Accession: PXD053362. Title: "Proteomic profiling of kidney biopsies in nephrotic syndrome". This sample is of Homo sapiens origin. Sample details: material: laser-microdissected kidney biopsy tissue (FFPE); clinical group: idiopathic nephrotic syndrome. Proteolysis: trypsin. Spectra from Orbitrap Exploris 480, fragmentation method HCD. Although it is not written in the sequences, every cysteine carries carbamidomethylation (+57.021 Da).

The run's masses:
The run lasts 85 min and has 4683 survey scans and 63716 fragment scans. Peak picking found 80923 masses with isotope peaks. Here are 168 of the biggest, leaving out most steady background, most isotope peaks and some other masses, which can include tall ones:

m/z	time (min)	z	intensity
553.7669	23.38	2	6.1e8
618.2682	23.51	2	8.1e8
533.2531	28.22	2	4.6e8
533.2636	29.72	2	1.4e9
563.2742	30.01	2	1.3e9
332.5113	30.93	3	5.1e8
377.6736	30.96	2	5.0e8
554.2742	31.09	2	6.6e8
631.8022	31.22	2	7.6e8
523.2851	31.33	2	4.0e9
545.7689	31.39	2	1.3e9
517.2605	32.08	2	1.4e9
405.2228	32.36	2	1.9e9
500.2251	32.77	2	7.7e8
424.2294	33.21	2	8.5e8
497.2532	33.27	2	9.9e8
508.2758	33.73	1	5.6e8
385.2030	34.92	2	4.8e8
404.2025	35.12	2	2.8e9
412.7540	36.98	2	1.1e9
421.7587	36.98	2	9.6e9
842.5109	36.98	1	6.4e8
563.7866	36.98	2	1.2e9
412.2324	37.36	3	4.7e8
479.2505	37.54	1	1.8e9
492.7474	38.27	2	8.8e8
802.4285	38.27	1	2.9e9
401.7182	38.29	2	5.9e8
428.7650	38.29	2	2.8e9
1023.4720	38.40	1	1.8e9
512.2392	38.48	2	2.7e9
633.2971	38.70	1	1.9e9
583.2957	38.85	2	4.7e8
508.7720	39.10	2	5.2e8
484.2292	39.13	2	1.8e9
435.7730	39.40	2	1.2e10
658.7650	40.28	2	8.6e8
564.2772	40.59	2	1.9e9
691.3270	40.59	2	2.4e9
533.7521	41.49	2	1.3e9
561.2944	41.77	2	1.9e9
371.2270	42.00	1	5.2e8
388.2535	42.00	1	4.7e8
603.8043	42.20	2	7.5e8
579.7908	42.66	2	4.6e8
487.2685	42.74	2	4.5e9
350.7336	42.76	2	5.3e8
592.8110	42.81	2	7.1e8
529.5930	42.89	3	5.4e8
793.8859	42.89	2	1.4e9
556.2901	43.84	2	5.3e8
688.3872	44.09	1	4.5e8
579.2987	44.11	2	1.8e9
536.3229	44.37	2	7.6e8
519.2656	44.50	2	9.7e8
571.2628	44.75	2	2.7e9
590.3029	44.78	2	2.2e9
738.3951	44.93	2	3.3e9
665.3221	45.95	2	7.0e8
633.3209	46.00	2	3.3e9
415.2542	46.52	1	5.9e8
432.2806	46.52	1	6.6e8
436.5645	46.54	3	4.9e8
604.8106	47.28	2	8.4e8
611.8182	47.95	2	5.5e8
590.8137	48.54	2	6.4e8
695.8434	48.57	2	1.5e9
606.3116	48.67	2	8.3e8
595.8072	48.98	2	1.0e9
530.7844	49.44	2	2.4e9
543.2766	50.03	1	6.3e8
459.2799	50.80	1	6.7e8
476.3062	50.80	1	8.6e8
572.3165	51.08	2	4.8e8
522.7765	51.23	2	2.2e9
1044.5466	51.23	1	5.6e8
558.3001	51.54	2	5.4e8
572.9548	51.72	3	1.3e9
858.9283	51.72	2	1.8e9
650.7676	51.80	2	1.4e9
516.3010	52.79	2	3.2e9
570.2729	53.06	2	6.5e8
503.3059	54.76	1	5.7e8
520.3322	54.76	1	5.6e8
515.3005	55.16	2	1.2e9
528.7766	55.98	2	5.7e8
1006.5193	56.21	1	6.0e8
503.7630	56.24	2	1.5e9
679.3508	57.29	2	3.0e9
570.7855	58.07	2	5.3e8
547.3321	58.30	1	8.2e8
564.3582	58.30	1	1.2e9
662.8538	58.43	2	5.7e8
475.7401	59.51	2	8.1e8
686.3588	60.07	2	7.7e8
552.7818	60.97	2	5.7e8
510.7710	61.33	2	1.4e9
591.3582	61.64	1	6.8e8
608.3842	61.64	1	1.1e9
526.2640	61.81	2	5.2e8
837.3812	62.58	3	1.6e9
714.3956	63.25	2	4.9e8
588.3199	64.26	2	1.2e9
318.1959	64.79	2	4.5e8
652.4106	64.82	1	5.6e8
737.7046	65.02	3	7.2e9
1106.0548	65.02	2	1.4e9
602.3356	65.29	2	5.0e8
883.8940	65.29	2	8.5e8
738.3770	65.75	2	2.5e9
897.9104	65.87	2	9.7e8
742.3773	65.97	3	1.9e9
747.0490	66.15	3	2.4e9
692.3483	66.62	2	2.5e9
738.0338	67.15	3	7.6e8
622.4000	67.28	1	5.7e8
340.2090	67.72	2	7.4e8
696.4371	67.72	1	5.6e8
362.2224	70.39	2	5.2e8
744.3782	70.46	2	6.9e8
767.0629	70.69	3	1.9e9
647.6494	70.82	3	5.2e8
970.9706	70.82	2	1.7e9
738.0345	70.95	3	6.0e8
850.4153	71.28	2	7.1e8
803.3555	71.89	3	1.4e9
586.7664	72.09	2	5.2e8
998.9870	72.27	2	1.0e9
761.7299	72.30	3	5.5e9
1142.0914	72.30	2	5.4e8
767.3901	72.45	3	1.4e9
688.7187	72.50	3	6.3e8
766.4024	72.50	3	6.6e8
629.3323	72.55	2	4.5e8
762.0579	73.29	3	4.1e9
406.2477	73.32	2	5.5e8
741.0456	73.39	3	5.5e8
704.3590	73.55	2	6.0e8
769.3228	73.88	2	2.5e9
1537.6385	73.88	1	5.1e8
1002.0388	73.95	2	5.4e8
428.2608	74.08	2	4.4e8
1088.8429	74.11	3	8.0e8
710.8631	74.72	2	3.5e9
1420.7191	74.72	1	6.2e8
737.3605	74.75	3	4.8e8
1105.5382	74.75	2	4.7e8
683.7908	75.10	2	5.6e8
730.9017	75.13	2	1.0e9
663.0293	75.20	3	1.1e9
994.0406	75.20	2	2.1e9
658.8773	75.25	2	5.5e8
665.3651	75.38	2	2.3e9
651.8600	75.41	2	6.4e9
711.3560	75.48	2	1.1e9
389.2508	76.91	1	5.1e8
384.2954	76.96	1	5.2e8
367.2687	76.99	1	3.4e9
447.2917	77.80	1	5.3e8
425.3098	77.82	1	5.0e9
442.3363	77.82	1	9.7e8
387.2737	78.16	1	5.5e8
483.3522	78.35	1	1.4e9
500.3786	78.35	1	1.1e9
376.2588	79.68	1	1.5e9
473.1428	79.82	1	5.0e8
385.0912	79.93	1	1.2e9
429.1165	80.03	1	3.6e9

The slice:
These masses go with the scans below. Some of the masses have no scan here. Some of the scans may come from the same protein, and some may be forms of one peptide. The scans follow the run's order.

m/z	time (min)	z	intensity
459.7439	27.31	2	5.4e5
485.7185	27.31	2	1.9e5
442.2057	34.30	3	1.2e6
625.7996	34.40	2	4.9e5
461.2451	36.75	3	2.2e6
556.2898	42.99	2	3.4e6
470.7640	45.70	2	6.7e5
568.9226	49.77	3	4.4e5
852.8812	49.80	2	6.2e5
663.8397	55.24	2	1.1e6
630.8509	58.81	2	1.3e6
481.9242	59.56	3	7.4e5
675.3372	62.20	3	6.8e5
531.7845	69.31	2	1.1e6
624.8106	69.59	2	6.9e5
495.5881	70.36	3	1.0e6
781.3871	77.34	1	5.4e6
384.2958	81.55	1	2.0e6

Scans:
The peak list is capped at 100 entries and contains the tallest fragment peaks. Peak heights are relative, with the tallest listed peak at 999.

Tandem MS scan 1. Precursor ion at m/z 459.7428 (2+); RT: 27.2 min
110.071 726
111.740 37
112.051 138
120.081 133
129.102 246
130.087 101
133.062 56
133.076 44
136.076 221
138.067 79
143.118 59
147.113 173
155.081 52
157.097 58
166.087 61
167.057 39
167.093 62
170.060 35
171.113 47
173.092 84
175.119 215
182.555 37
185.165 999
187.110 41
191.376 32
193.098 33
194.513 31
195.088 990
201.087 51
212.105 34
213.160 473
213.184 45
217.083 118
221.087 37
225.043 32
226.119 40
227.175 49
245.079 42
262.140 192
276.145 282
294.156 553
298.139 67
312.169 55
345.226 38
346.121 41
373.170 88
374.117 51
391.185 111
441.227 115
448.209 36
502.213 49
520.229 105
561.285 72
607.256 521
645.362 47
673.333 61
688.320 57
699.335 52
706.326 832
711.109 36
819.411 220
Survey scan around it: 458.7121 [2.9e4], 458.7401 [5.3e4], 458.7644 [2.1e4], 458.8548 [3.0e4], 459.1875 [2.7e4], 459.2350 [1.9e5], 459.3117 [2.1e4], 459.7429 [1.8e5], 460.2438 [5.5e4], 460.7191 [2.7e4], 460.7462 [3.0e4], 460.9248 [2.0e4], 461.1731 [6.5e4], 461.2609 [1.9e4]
Candidates:
#1 VLVSEEDK: confident, 99%
From: Fructose-1,6-bisphosphatase 1 (FBP1, P09467)
Identified fragments: 185.165: a2, 706.326: y6, 607.256: y5, 213.160: b2, 129.102: y1-H2O, 819.411: y7, 262.140: y2, 147.113: y1, 217.083: internal SE, 391.185: y3, 520.229: y4, 130.087: y1-NH3, 373.170: y3-H2O, 688.320: y6-H2O, 374.117: internal EED, 502.213: y4-H2O, 245.079: internal ED

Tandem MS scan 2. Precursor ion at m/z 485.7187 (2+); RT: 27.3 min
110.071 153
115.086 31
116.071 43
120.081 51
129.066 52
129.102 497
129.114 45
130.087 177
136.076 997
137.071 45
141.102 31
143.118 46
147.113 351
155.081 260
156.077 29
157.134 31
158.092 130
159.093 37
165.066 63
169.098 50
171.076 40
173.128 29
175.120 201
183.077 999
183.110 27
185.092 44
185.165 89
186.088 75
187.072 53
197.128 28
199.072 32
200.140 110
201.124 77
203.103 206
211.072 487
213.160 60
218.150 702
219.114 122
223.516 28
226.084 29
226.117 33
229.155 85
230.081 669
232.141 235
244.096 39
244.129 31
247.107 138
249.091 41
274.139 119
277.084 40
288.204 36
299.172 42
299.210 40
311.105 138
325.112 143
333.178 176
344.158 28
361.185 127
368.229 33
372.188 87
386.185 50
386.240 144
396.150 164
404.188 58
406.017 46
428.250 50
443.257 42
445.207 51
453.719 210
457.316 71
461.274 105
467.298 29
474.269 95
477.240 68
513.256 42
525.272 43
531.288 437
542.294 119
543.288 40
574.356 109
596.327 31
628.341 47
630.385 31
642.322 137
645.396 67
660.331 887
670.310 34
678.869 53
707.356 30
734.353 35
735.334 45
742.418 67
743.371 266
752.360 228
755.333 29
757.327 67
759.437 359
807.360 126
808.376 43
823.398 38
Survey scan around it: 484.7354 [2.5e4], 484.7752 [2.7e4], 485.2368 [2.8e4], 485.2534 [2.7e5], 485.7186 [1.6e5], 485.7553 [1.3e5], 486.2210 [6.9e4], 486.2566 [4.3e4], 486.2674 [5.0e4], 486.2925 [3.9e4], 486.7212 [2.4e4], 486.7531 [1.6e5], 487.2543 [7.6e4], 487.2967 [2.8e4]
Candidates:
#1 YM(+15.99)EGIEGR: confident, 99%
From: Aromatic-L-amino-acid decarboxylase (DDC, P20711)
Identified fragments: 136.076: immonium Y, 660.331: y6, 531.288: y5, 743.371: y7-CH4SO, 232.141: y2, 453.719: p-CH4SO 2+, 175.120: y1, 247.107: b2-CH4SO, 311.105: b2, 642.322: y6-H2O, 158.092: y1-NH3, 361.185: y3, 807.360: y7, 474.269: y4, 372.188: y7-CH4SO 2+, 404.188: y7 2+, 129.114: immonium R, 344.158: y3-NH3

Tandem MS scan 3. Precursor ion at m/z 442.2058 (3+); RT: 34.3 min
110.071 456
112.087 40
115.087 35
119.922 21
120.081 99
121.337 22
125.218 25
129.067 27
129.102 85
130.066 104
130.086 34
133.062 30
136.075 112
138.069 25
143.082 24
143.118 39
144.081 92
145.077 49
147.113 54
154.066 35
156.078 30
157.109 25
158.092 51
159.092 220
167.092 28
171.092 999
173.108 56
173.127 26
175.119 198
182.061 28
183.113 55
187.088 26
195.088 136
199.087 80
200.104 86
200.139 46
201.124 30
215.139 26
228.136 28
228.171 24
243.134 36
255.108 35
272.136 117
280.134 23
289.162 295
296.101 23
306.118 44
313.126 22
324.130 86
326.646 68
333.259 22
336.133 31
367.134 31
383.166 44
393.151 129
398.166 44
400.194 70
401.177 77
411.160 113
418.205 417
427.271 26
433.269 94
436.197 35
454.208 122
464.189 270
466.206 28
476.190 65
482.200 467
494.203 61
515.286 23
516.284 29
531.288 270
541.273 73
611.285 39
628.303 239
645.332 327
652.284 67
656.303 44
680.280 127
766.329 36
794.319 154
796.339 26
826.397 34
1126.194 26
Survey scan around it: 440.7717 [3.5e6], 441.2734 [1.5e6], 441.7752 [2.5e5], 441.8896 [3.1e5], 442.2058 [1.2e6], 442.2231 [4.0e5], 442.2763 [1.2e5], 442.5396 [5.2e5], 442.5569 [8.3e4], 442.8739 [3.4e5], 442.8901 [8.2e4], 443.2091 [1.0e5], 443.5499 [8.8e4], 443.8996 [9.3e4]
Candidates:
#1 HGEST(-18.01)WNLENR: likely, 80%
#2 HGES(-18.01)TWNLENR: unlikely, 5%
The site of the modification is ambiguous.
From: Probable phosphoglycerate mutase 4 (PGAM4, Q8N0Y7)
Identified fragments for the first candidate: 110.071: immonium H, 418.205: y3, 645.332: y5, 289.162: y2, 531.288: y4, 628.303: y5-NH3, 159.092: immonium W, 175.119: y1, 794.319: b7, 195.088: b2, 393.151: b4-H2O, 680.280: b6, 454.208: b8 2+, 272.136: y2-NH3, 411.160: b4, 324.130: b3, 401.177: y3-NH3, 400.194: y3-H2O, 652.284: a6, 476.190: b5-H2O, 494.203: b5, 158.092: y1-NH3, 200.139: internal NL-CO, 383.166: a4, 306.118: b3-H2O, 112.087: immonium R-NH3, 766.329: a7, 243.134: internal LE, 466.206: a5, 167.092: a2, 228.136: internal NL, 215.139: internal LE-CO, 157.109: y1-H2O

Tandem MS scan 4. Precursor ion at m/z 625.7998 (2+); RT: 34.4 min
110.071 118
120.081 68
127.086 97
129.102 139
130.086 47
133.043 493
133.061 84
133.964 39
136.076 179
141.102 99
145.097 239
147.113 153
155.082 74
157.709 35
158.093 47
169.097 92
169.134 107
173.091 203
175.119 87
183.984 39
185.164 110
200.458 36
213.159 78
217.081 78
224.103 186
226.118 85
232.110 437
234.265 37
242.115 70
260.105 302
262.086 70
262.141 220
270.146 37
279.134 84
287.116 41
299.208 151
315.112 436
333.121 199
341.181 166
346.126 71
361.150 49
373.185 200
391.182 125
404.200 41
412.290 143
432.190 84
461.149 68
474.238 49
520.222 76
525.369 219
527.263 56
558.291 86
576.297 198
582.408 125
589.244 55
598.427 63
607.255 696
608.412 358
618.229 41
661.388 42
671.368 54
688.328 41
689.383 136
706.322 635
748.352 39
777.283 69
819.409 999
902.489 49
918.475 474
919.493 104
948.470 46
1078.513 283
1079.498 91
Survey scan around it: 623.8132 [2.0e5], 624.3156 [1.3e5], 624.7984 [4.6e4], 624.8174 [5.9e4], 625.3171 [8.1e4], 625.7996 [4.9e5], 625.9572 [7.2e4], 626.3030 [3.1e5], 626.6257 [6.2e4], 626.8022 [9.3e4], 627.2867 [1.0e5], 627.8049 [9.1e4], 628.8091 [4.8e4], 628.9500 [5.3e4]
Against scan 1, the neutral mass is about 332.11 Da heavier. Shared peaks include that scan's y1, y2, y3, y4, y5, y6 and y7.
Candidates:
#1 ATCVLVSEEDK: confident, 99%
From: Fructose-1,6-bisphosphatase 1 (FBP1, P09467)
Identified fragments: 819.409: y7, 607.255: y5, 706.322: y6, 133.043: immonium C(cam), 918.475: y8, 232.110: internal CV-CO, 315.112: b3-H2O, 260.105: internal CV, 1078.513: y9, 145.097: a2, 262.141: y2, 173.091: b2, 333.121: b3, 147.113: y1, 129.102: y1-H2O, 391.182: y3, 185.164: internal VL-CO, 432.190: b4, 213.159: internal VL, 217.081: internal SE, 520.222: y4, 155.082: b2-H2O, 346.126: internal SEE, 262.086: internal TC, 461.149: internal SEED, 527.263: b5-H2O, 589.244: y5-H2O, 474.238: internal TCVL, 130.086: y1-NH3

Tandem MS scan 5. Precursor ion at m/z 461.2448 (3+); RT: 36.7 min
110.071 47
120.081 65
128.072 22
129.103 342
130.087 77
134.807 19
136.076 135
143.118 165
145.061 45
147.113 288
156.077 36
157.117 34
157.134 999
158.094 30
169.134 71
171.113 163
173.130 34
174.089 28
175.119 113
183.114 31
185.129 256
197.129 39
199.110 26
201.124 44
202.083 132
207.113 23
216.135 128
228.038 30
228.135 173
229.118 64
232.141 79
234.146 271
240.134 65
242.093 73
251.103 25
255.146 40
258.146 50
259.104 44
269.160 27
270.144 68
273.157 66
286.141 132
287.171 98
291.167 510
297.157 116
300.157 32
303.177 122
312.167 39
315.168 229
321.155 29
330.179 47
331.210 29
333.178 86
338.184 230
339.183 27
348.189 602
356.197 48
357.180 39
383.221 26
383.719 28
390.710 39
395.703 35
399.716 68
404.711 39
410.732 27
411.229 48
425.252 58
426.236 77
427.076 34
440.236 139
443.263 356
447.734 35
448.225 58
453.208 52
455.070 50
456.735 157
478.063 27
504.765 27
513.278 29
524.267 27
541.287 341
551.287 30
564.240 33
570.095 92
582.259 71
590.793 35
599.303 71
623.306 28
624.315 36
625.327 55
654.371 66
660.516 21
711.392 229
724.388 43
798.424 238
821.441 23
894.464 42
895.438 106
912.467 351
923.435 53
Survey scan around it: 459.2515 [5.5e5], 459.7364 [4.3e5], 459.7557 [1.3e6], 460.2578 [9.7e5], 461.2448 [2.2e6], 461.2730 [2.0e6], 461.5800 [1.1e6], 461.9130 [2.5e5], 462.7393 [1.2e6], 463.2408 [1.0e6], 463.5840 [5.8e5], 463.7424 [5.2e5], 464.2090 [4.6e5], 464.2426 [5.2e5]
Candidates:
#1 ALDGINSGITHAGR: confident, 99%
From: Suprabasin (SBSN, Q6UWP8)
Identified fragments: 157.134: a2, 912.467: y9, 541.287: y5, 185.129: b2, 798.424: y8, 711.392: y7, 315.168: internal INS, 456.735: y9 2+, 440.236: y4, 286.141: internal LDG, 303.177: y3, 297.157: internal INS-H2O, 175.119: y1, 895.438: y9-NH3, 232.141: y2, 599.303: y12 2+, 399.716: y8 2+, 654.371: y6, 240.134: internal SGI-H2O, 448.225: y9-NH3 2+, 258.146: internal SGI, 356.197: y7 2+, 110.071: immonium H, 259.104: internal NSG, 894.464: y9-H2O, 390.710: y8-H2O 2+, 357.180: b4, 447.734: y9-H2O 2+, 590.793: y12-NH3 2+, 300.157: b3, 158.094: y1-NH3, 513.278: y10 2+, 504.765: y10-NH3 2+

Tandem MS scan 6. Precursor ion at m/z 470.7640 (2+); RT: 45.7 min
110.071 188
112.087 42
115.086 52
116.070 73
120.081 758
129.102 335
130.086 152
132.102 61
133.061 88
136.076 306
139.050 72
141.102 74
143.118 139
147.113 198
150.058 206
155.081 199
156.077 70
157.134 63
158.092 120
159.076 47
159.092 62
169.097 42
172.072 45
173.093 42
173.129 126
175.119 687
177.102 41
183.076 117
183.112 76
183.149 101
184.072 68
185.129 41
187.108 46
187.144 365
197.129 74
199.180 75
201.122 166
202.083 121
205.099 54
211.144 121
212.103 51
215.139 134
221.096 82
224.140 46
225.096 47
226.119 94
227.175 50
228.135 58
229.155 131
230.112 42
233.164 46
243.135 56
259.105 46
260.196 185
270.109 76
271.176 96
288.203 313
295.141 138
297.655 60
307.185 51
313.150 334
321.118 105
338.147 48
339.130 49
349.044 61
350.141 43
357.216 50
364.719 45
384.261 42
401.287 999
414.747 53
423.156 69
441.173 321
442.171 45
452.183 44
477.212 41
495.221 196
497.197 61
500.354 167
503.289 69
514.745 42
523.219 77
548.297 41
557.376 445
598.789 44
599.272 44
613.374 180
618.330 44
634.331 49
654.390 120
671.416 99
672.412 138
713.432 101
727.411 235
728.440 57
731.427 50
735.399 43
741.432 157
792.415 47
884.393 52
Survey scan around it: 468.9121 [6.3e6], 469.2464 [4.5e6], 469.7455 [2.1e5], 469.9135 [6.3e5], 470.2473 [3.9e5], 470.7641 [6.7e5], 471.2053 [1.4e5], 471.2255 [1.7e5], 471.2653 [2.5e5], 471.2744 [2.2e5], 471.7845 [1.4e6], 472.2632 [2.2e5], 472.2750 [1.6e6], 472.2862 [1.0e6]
Candidates:
#1 (-17.03)-QASNGVLIR: confident, 99%
From: Aminopeptidase N (ANPEP, P15144)
Identified fragments: 401.287: y3, 175.119: y1, 557.376: y5, 441.173: b5, 288.203: y2, 155.081: a2, 500.354: y4, 741.432: y7-NH3, 654.390: y6-NH3, 158.092: y1-NH3, 183.076: b2, 671.416: y6, 271.176: y2-NH3, 523.219: b6-NH3, 270.109: b3, 259.105: internal SNG, 384.261: y3-NH3, 112.087: immonium R-NH3

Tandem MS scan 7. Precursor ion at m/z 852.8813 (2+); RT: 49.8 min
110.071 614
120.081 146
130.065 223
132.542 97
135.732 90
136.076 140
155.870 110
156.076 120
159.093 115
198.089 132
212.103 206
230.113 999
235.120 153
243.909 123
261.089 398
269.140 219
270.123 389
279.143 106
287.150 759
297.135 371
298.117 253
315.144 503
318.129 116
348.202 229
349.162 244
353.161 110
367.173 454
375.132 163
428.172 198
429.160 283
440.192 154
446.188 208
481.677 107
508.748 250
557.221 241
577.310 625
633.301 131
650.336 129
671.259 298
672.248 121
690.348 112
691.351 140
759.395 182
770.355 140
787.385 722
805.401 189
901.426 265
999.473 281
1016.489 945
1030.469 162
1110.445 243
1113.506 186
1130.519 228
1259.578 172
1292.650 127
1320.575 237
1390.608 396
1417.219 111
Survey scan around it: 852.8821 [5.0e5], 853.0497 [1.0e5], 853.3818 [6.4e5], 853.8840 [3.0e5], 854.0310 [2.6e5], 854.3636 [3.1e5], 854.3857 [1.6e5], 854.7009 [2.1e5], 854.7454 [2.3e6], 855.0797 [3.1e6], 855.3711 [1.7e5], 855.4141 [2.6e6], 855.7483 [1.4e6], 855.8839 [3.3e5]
Candidates:
#1 QWMENPNNNPIHPN: confident, 99%
From: Aminopeptidase N (ANPEP, P15144)
Identified fragments: 230.113: y2, 1016.489: y9, 287.150: a2, 577.310: y5, 110.071: immonium H, 315.144: b2, 367.173: y3, 261.089: internal ME, 1390.608: y12, 297.135: b2-H2O, 671.259: b5-H2O, 429.160: b3-NH3, 999.473: y9-NH3, 298.117: b2-NH3, 508.748: y9 2+, 349.162: y3-H2O, 1110.445: b9-H2O, 557.221: b4-H2O, 1320.575: b11-H2O, 348.202: internal PIH, 1130.519: y10, 446.188: b3, 212.103: y2-H2O, 428.172: b3-H2O, 805.401: y7, 1113.506: y10-NH3, 1259.578: y11, 375.132: internal MEN, 440.192: internal NPNN, 235.120: internal HP, 691.351: y6, 672.248: b5-NH3, 318.129: internal WM, 159.093: immonium W

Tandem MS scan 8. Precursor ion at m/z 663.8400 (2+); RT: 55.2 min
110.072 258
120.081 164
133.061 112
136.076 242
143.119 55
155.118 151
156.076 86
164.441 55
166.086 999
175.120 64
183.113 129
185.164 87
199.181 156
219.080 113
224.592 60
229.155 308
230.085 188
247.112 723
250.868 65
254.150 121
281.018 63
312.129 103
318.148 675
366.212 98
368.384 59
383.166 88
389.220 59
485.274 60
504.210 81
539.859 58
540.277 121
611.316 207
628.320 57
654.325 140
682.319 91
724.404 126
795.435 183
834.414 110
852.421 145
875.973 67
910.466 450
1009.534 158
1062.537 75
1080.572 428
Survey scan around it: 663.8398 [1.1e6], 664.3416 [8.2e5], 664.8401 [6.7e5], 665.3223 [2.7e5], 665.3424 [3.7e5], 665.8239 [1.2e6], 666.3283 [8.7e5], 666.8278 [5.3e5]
Candidates:
#1 VM(+15.99)AVDALASSHPL: confident, 99%
From: Aminopeptidase N (ANPEP, P15144)
Identified fragments: 247.112: b2, 318.148: b3, 910.466: y9, 1080.572: y11, 229.155: y2, 110.072: immonium H, 611.316: y6, 795.435: y8, 1009.534: y10, 183.113: b2-CH4SO, 724.404: y7, 540.277: y5, 254.150: b3-CH4SO, 219.080: internal M(+15.99)A, 312.129: internal SSH, 366.212: y3, 383.166: internal ASSH, 389.220: y8-H2O 2+

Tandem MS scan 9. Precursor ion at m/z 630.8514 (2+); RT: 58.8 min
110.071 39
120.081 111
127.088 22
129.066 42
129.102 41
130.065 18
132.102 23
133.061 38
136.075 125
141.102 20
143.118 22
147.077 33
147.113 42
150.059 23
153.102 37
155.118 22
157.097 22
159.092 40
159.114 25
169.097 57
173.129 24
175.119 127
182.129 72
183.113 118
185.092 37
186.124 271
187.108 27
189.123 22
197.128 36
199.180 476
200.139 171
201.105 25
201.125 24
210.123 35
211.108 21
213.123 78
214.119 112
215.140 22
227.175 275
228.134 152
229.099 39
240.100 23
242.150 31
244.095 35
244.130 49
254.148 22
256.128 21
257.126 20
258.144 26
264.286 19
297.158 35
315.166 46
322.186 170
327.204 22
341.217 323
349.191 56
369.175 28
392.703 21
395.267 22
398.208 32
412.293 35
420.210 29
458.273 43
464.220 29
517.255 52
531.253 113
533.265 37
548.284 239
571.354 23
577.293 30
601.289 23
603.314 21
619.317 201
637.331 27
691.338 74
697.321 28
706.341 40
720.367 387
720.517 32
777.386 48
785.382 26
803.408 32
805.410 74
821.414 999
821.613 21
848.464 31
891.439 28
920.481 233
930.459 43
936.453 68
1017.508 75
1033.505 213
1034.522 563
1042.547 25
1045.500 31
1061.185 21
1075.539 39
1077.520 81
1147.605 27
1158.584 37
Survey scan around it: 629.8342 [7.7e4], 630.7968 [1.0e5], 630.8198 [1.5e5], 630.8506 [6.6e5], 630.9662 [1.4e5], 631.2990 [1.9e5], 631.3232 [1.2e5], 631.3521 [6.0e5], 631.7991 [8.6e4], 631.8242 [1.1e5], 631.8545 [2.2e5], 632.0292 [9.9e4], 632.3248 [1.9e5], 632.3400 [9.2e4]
Candidates:
#1 LLNVTTAPEFR: confident, 99%
From: Cytochrome b-c1 complex subunit 2, mitochondrial (UQCRC2, P22695)
Identified fragments: 821.414: y7, 1034.522: y9, 199.180: a2, 720.367: y6, 341.217: b3, 227.175: b2, 186.124: internal NV-CO, 548.284: y4, 920.481: y8, 619.317: y5, 200.139: internal LN-CO, 322.186: y2, 228.134: internal LN, 175.119: y1, 183.113: internal VT-H2O, 531.253: y4-NH3, 214.119: internal NV, 120.081: immonium F, 169.097: internal AP, 315.166: internal NVT, 297.158: internal NVT-H2O, 803.408: y7-H2O, 1147.605: y10, 173.129: internal VT-CO, 201.125: internal VT, 327.204: internal LNV, 141.102: internal AP-CO

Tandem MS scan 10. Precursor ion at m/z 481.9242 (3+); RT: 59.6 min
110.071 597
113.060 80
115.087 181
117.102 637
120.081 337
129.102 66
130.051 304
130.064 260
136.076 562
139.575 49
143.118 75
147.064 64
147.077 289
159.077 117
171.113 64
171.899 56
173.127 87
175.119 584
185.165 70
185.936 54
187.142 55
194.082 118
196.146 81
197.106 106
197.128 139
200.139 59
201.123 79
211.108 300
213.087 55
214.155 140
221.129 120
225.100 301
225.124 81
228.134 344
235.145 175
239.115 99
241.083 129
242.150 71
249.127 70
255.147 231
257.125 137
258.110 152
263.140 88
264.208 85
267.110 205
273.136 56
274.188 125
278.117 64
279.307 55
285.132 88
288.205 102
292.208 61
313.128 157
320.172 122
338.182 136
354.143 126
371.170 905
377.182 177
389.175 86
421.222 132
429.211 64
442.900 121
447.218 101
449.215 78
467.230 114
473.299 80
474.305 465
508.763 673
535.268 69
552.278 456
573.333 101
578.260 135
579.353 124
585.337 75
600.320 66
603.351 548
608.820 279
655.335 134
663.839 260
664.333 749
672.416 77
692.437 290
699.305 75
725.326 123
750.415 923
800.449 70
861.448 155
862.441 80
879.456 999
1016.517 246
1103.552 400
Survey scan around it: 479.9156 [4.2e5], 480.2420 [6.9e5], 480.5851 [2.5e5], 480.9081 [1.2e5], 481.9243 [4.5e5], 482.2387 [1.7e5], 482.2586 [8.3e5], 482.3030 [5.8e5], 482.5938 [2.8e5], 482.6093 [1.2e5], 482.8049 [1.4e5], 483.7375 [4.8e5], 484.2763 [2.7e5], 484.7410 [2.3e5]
Candidates:
#1 VQLSHEFESLVR: confident, 99%
From: Aromatic-L-amino-acid decarboxylase (DDC, P20711)
Identified fragments: 879.456: y7, 750.415: y6, 664.333: y11-NH3 2+, 508.763: y8 2+, 110.071: immonium H, 175.119: y1, 603.351: y5, 474.305: y4, 552.278: y9 2+, 1103.552: y9, 228.134: b2, 120.081: immonium F, 225.100: internal SH, 211.108: b2-NH3, 608.820: y10 2+, 663.839: y11-H2O 2+, 1016.517: y8, 267.110: internal HE, 861.448: y7-H2O, 214.155: internal QL-CO, 338.182: internal LSH, 354.143: internal SHE, 274.188: y2, 320.172: internal LSH-H2O, 467.230: internal LSHE, 197.106: internal SH-CO, 239.115: internal HE-CO, 173.127: internal LS-CO, 862.441: y7-NH3, 201.123: internal LS, 585.337: y5-H2O, 242.150: internal QL, 200.139: a2

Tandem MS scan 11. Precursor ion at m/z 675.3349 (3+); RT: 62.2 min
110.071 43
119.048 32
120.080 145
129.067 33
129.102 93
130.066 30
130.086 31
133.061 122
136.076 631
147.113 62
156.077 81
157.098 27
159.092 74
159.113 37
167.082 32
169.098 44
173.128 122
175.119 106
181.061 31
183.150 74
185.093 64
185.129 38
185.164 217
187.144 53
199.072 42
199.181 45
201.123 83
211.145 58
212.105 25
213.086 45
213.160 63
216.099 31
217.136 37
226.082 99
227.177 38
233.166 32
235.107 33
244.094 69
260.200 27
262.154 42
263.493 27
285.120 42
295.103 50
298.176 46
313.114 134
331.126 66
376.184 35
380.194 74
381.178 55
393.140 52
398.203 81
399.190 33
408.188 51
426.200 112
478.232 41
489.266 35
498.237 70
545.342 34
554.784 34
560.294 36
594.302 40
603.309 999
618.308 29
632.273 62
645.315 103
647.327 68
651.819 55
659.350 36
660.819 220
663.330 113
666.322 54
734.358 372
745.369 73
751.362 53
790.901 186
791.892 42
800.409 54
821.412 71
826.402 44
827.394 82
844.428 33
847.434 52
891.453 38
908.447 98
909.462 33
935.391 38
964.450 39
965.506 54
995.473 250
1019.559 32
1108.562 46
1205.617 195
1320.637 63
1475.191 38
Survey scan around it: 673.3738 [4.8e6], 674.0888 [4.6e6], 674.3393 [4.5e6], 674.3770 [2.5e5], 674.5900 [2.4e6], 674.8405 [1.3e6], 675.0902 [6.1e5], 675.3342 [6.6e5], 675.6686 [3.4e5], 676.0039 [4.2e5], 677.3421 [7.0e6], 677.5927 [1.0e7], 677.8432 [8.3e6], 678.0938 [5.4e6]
Candidates:
#1 ENSLLFDPLSSSSSNK(+14.02)ER: possible, 45%
#2 ENSLLFDPLSSSSSNKE(+14.02)R: possible, 40%
The site of the modification is ambiguous.
From: Aminopeptidase N (ANPEP, P15144)
Identified fragments for the first candidate: 603.309: y11 2+, 734.358: y13 2+, 995.473: y9, 660.819: y12 2+, 1205.617: y11, 790.901: y14 2+, 120.080: immonium F, 313.114: b3-H2O, 173.128: internal SL-CO, 426.200: b4-H2O, 175.119: y1, 226.082: b2-H2O, 908.447: y8, 201.123: internal SL, 183.150: internal PL-CO, 821.412: y7, 498.237: y9 2+, 244.094: b2, 331.126: b3, 185.093: internal DP-CO, 1320.637: y12, 211.145: internal PL, 651.819: y12-H2O 2+, 847.434: y15 2+, 1108.562: y10, 298.176: internal PLS, 213.086: internal DP, 199.181: internal LL-CO, 594.302: y11-H2O 2+, 227.177: internal LL, 554.784: y10 2+, 216.099: a2

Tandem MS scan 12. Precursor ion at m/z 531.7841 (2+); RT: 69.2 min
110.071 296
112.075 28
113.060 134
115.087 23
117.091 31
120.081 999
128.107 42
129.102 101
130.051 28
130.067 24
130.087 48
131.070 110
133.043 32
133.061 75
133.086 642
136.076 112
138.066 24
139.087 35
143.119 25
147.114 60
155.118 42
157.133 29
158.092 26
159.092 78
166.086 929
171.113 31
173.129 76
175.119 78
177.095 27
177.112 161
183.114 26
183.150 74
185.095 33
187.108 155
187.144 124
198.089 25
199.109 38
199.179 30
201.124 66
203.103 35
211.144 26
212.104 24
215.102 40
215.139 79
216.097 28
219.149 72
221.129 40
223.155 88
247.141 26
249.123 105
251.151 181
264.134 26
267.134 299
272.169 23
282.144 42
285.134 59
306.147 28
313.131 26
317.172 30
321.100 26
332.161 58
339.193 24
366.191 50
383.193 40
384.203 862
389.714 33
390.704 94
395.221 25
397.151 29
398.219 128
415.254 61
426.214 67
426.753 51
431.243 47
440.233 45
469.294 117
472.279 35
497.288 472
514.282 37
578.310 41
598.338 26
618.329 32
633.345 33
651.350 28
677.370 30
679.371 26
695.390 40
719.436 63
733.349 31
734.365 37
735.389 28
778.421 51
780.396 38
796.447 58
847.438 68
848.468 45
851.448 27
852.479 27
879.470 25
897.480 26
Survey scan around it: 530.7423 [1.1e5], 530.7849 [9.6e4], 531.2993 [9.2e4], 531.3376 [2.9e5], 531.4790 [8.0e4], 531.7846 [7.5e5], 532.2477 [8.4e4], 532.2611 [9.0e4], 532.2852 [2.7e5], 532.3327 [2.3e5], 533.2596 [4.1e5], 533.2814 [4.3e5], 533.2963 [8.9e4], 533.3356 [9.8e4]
Candidates:
#1 VFHLPTTTF: confident, 98%
From: 2-oxoglutarate dehydrogenase complex component E1 (OGDH, Q02218)
Identified fragments: 120.081: immonium F, 166.086: y1, 384.203: b3, 497.288: b4, 267.134: y2, 110.071: immonium H, 251.151: internal HL, 398.219: internal FHL, 469.294: a4, 249.123: y2-H2O, 223.155: internal HL-CO, 183.150: internal LP-CO, 219.149: a2, 285.134: internal FH, 796.447: b7, 778.421: b7-H2O, 366.191: b3-H2O, 440.233: b8-H2O 2+, 695.390: b6, 199.109: internal PT, 203.103: internal TT, 389.714: b7-H2O 2+, 171.113: internal PT-CO, 677.370: b6-H2O, 679.371: y6, 211.144: internal LP, 247.141: b2, 897.480: b8, 879.470: b8-H2O, 339.193: b6-H2O 2+

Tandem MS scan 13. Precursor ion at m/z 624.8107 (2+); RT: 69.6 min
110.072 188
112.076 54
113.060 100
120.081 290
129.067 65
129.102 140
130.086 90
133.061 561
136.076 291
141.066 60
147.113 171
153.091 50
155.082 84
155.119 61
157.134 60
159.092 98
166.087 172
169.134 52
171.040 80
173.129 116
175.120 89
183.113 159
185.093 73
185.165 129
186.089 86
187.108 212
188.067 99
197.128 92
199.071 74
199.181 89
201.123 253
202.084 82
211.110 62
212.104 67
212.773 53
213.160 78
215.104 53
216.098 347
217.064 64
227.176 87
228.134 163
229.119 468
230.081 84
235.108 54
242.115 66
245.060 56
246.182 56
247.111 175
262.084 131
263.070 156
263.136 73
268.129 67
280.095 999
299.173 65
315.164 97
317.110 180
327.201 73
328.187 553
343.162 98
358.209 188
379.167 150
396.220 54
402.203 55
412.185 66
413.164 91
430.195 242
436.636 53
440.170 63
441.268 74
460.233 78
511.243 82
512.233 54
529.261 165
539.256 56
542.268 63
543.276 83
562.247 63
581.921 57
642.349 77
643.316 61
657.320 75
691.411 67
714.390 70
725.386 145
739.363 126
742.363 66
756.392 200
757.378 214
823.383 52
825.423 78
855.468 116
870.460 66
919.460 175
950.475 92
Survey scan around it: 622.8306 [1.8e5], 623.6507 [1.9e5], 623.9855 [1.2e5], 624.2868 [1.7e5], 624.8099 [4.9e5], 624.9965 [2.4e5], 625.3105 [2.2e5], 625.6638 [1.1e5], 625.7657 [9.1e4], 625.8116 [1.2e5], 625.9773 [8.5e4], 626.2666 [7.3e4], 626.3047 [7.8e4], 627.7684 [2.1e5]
Candidates:
#1 LDVLSNDLVM(+15.99)N: confident, 99%
From: Fructose-1,6-bisphosphatase 1 (FBP1, P09467)
Identified fragments: 280.095: y2, 133.061: y1, 328.187: b3, 229.119: b2, 216.098: y2-CH4SO, 201.123: a2, 430.195: internal LSND, 757.378: b7, 317.110: internal SND, 263.070: y2-NH3, 379.167: y3, 262.084: y2-H2O, 739.363: b7-H2O, 343.162: internal NDL, 315.164: y3-CH4SO, 543.276: y5-CH4SO, 642.349: b6, 657.320: y6-CH4SO, 441.268: b4, 870.460: b8, 211.110: b2-H2O

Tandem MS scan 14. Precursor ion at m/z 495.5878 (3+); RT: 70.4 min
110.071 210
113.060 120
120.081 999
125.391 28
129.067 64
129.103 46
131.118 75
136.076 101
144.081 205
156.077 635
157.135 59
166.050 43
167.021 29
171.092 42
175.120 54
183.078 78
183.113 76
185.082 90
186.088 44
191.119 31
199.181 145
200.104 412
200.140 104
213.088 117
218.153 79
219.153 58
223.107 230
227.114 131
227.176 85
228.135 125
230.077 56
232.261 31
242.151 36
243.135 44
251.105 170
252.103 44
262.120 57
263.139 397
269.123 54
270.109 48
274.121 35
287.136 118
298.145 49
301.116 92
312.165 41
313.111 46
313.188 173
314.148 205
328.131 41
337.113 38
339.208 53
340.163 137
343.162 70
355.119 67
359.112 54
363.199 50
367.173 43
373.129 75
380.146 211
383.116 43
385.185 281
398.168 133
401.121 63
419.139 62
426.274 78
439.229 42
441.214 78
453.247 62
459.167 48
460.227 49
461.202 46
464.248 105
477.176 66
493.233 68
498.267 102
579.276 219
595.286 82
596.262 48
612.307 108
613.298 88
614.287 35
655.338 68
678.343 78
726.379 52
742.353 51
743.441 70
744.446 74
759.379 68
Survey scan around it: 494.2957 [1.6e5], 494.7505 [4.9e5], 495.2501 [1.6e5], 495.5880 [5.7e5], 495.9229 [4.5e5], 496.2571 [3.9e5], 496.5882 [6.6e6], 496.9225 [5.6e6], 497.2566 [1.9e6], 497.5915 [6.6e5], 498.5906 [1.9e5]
Candidates:
#1 AQIINDAFNLASAH: confident, 99%
From: Aminopeptidase N (ANPEP, P15144)
Identified fragments: 120.081: immonium F, 156.077: y1, 200.104: b2, 385.185: y4, 110.071: immonium H, 314.148: y3, 313.188: b3, 199.181: internal II-CO, 227.114: y2, 228.135: internal IN, 612.307: y6, 200.140: internal IN-CO, 498.267: y5, 301.116: internal NDA, 227.176: internal II, 595.286: y6-NH3, 183.078: b2-NH3, 426.274: b4, 343.162: internal IND, 759.379: y7, 655.338: b6, 262.120: internal FN, 230.077: internal ND, 726.379: b7, 742.353: y7-NH3, 298.145: y6-NH3 2+, 367.173: y4-H2O, 242.151: internal QI

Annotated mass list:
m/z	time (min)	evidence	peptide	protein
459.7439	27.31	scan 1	VLVSEEDK	FBP1
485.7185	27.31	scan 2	YM(+15.99)EGIEGR	DDC
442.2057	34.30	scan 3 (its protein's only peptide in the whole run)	HGEST(-18.01)WNLENR (site uncertain)	PGAM4 (rests on one peptide)
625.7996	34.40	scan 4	ATCVLVSEEDK	FBP1
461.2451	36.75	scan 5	ALDGINSGITHAGR	SBSN
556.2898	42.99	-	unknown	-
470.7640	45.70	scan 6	(-17.03)-QASNGVLIR	ANPEP
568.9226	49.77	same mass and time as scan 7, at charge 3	QWMENPNNNPIHPN	ANPEP
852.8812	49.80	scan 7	QWMENPNNNPIHPN	ANPEP
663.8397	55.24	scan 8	VM(+15.99)AVDALASSHPL	ANPEP
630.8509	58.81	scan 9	LLNVTTAPEFR	UQCRC2
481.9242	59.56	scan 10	VQLSHEFESLVR	DDC
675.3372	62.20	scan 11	ENSLLFDPLSSSSSNK(+14.02)ER (site uncertain)	ANPEP
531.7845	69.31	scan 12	VFHLPTTTF	OGDH
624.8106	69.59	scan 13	LDVLSNDLVM(+15.99)N	FBP1
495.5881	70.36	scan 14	AQIINDAFNLASAH	ANPEP
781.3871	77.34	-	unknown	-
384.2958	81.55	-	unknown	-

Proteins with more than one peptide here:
- Scans 1, 4 and 13: 3 peptides of Fructose-1,6-bisphosphatase 1 (FBP1, P09467). These scans cover residues 74-84 and 91-101 of its 338 residues.
- Scans 2 and 10: 2 peptides of Aromatic-L-amino-acid decarboxylase (DDC, P20711). These scans cover residues 20-27 and 382-393 of its 480 residues.
- Scans 6, 7, 8, 11 and 14: 5 peptides of Aminopeptidase N (ANPEP, P15144). These scans cover residues 293-301, 364-381, 443-455, 659-672 and 778-791 of its 967 residues.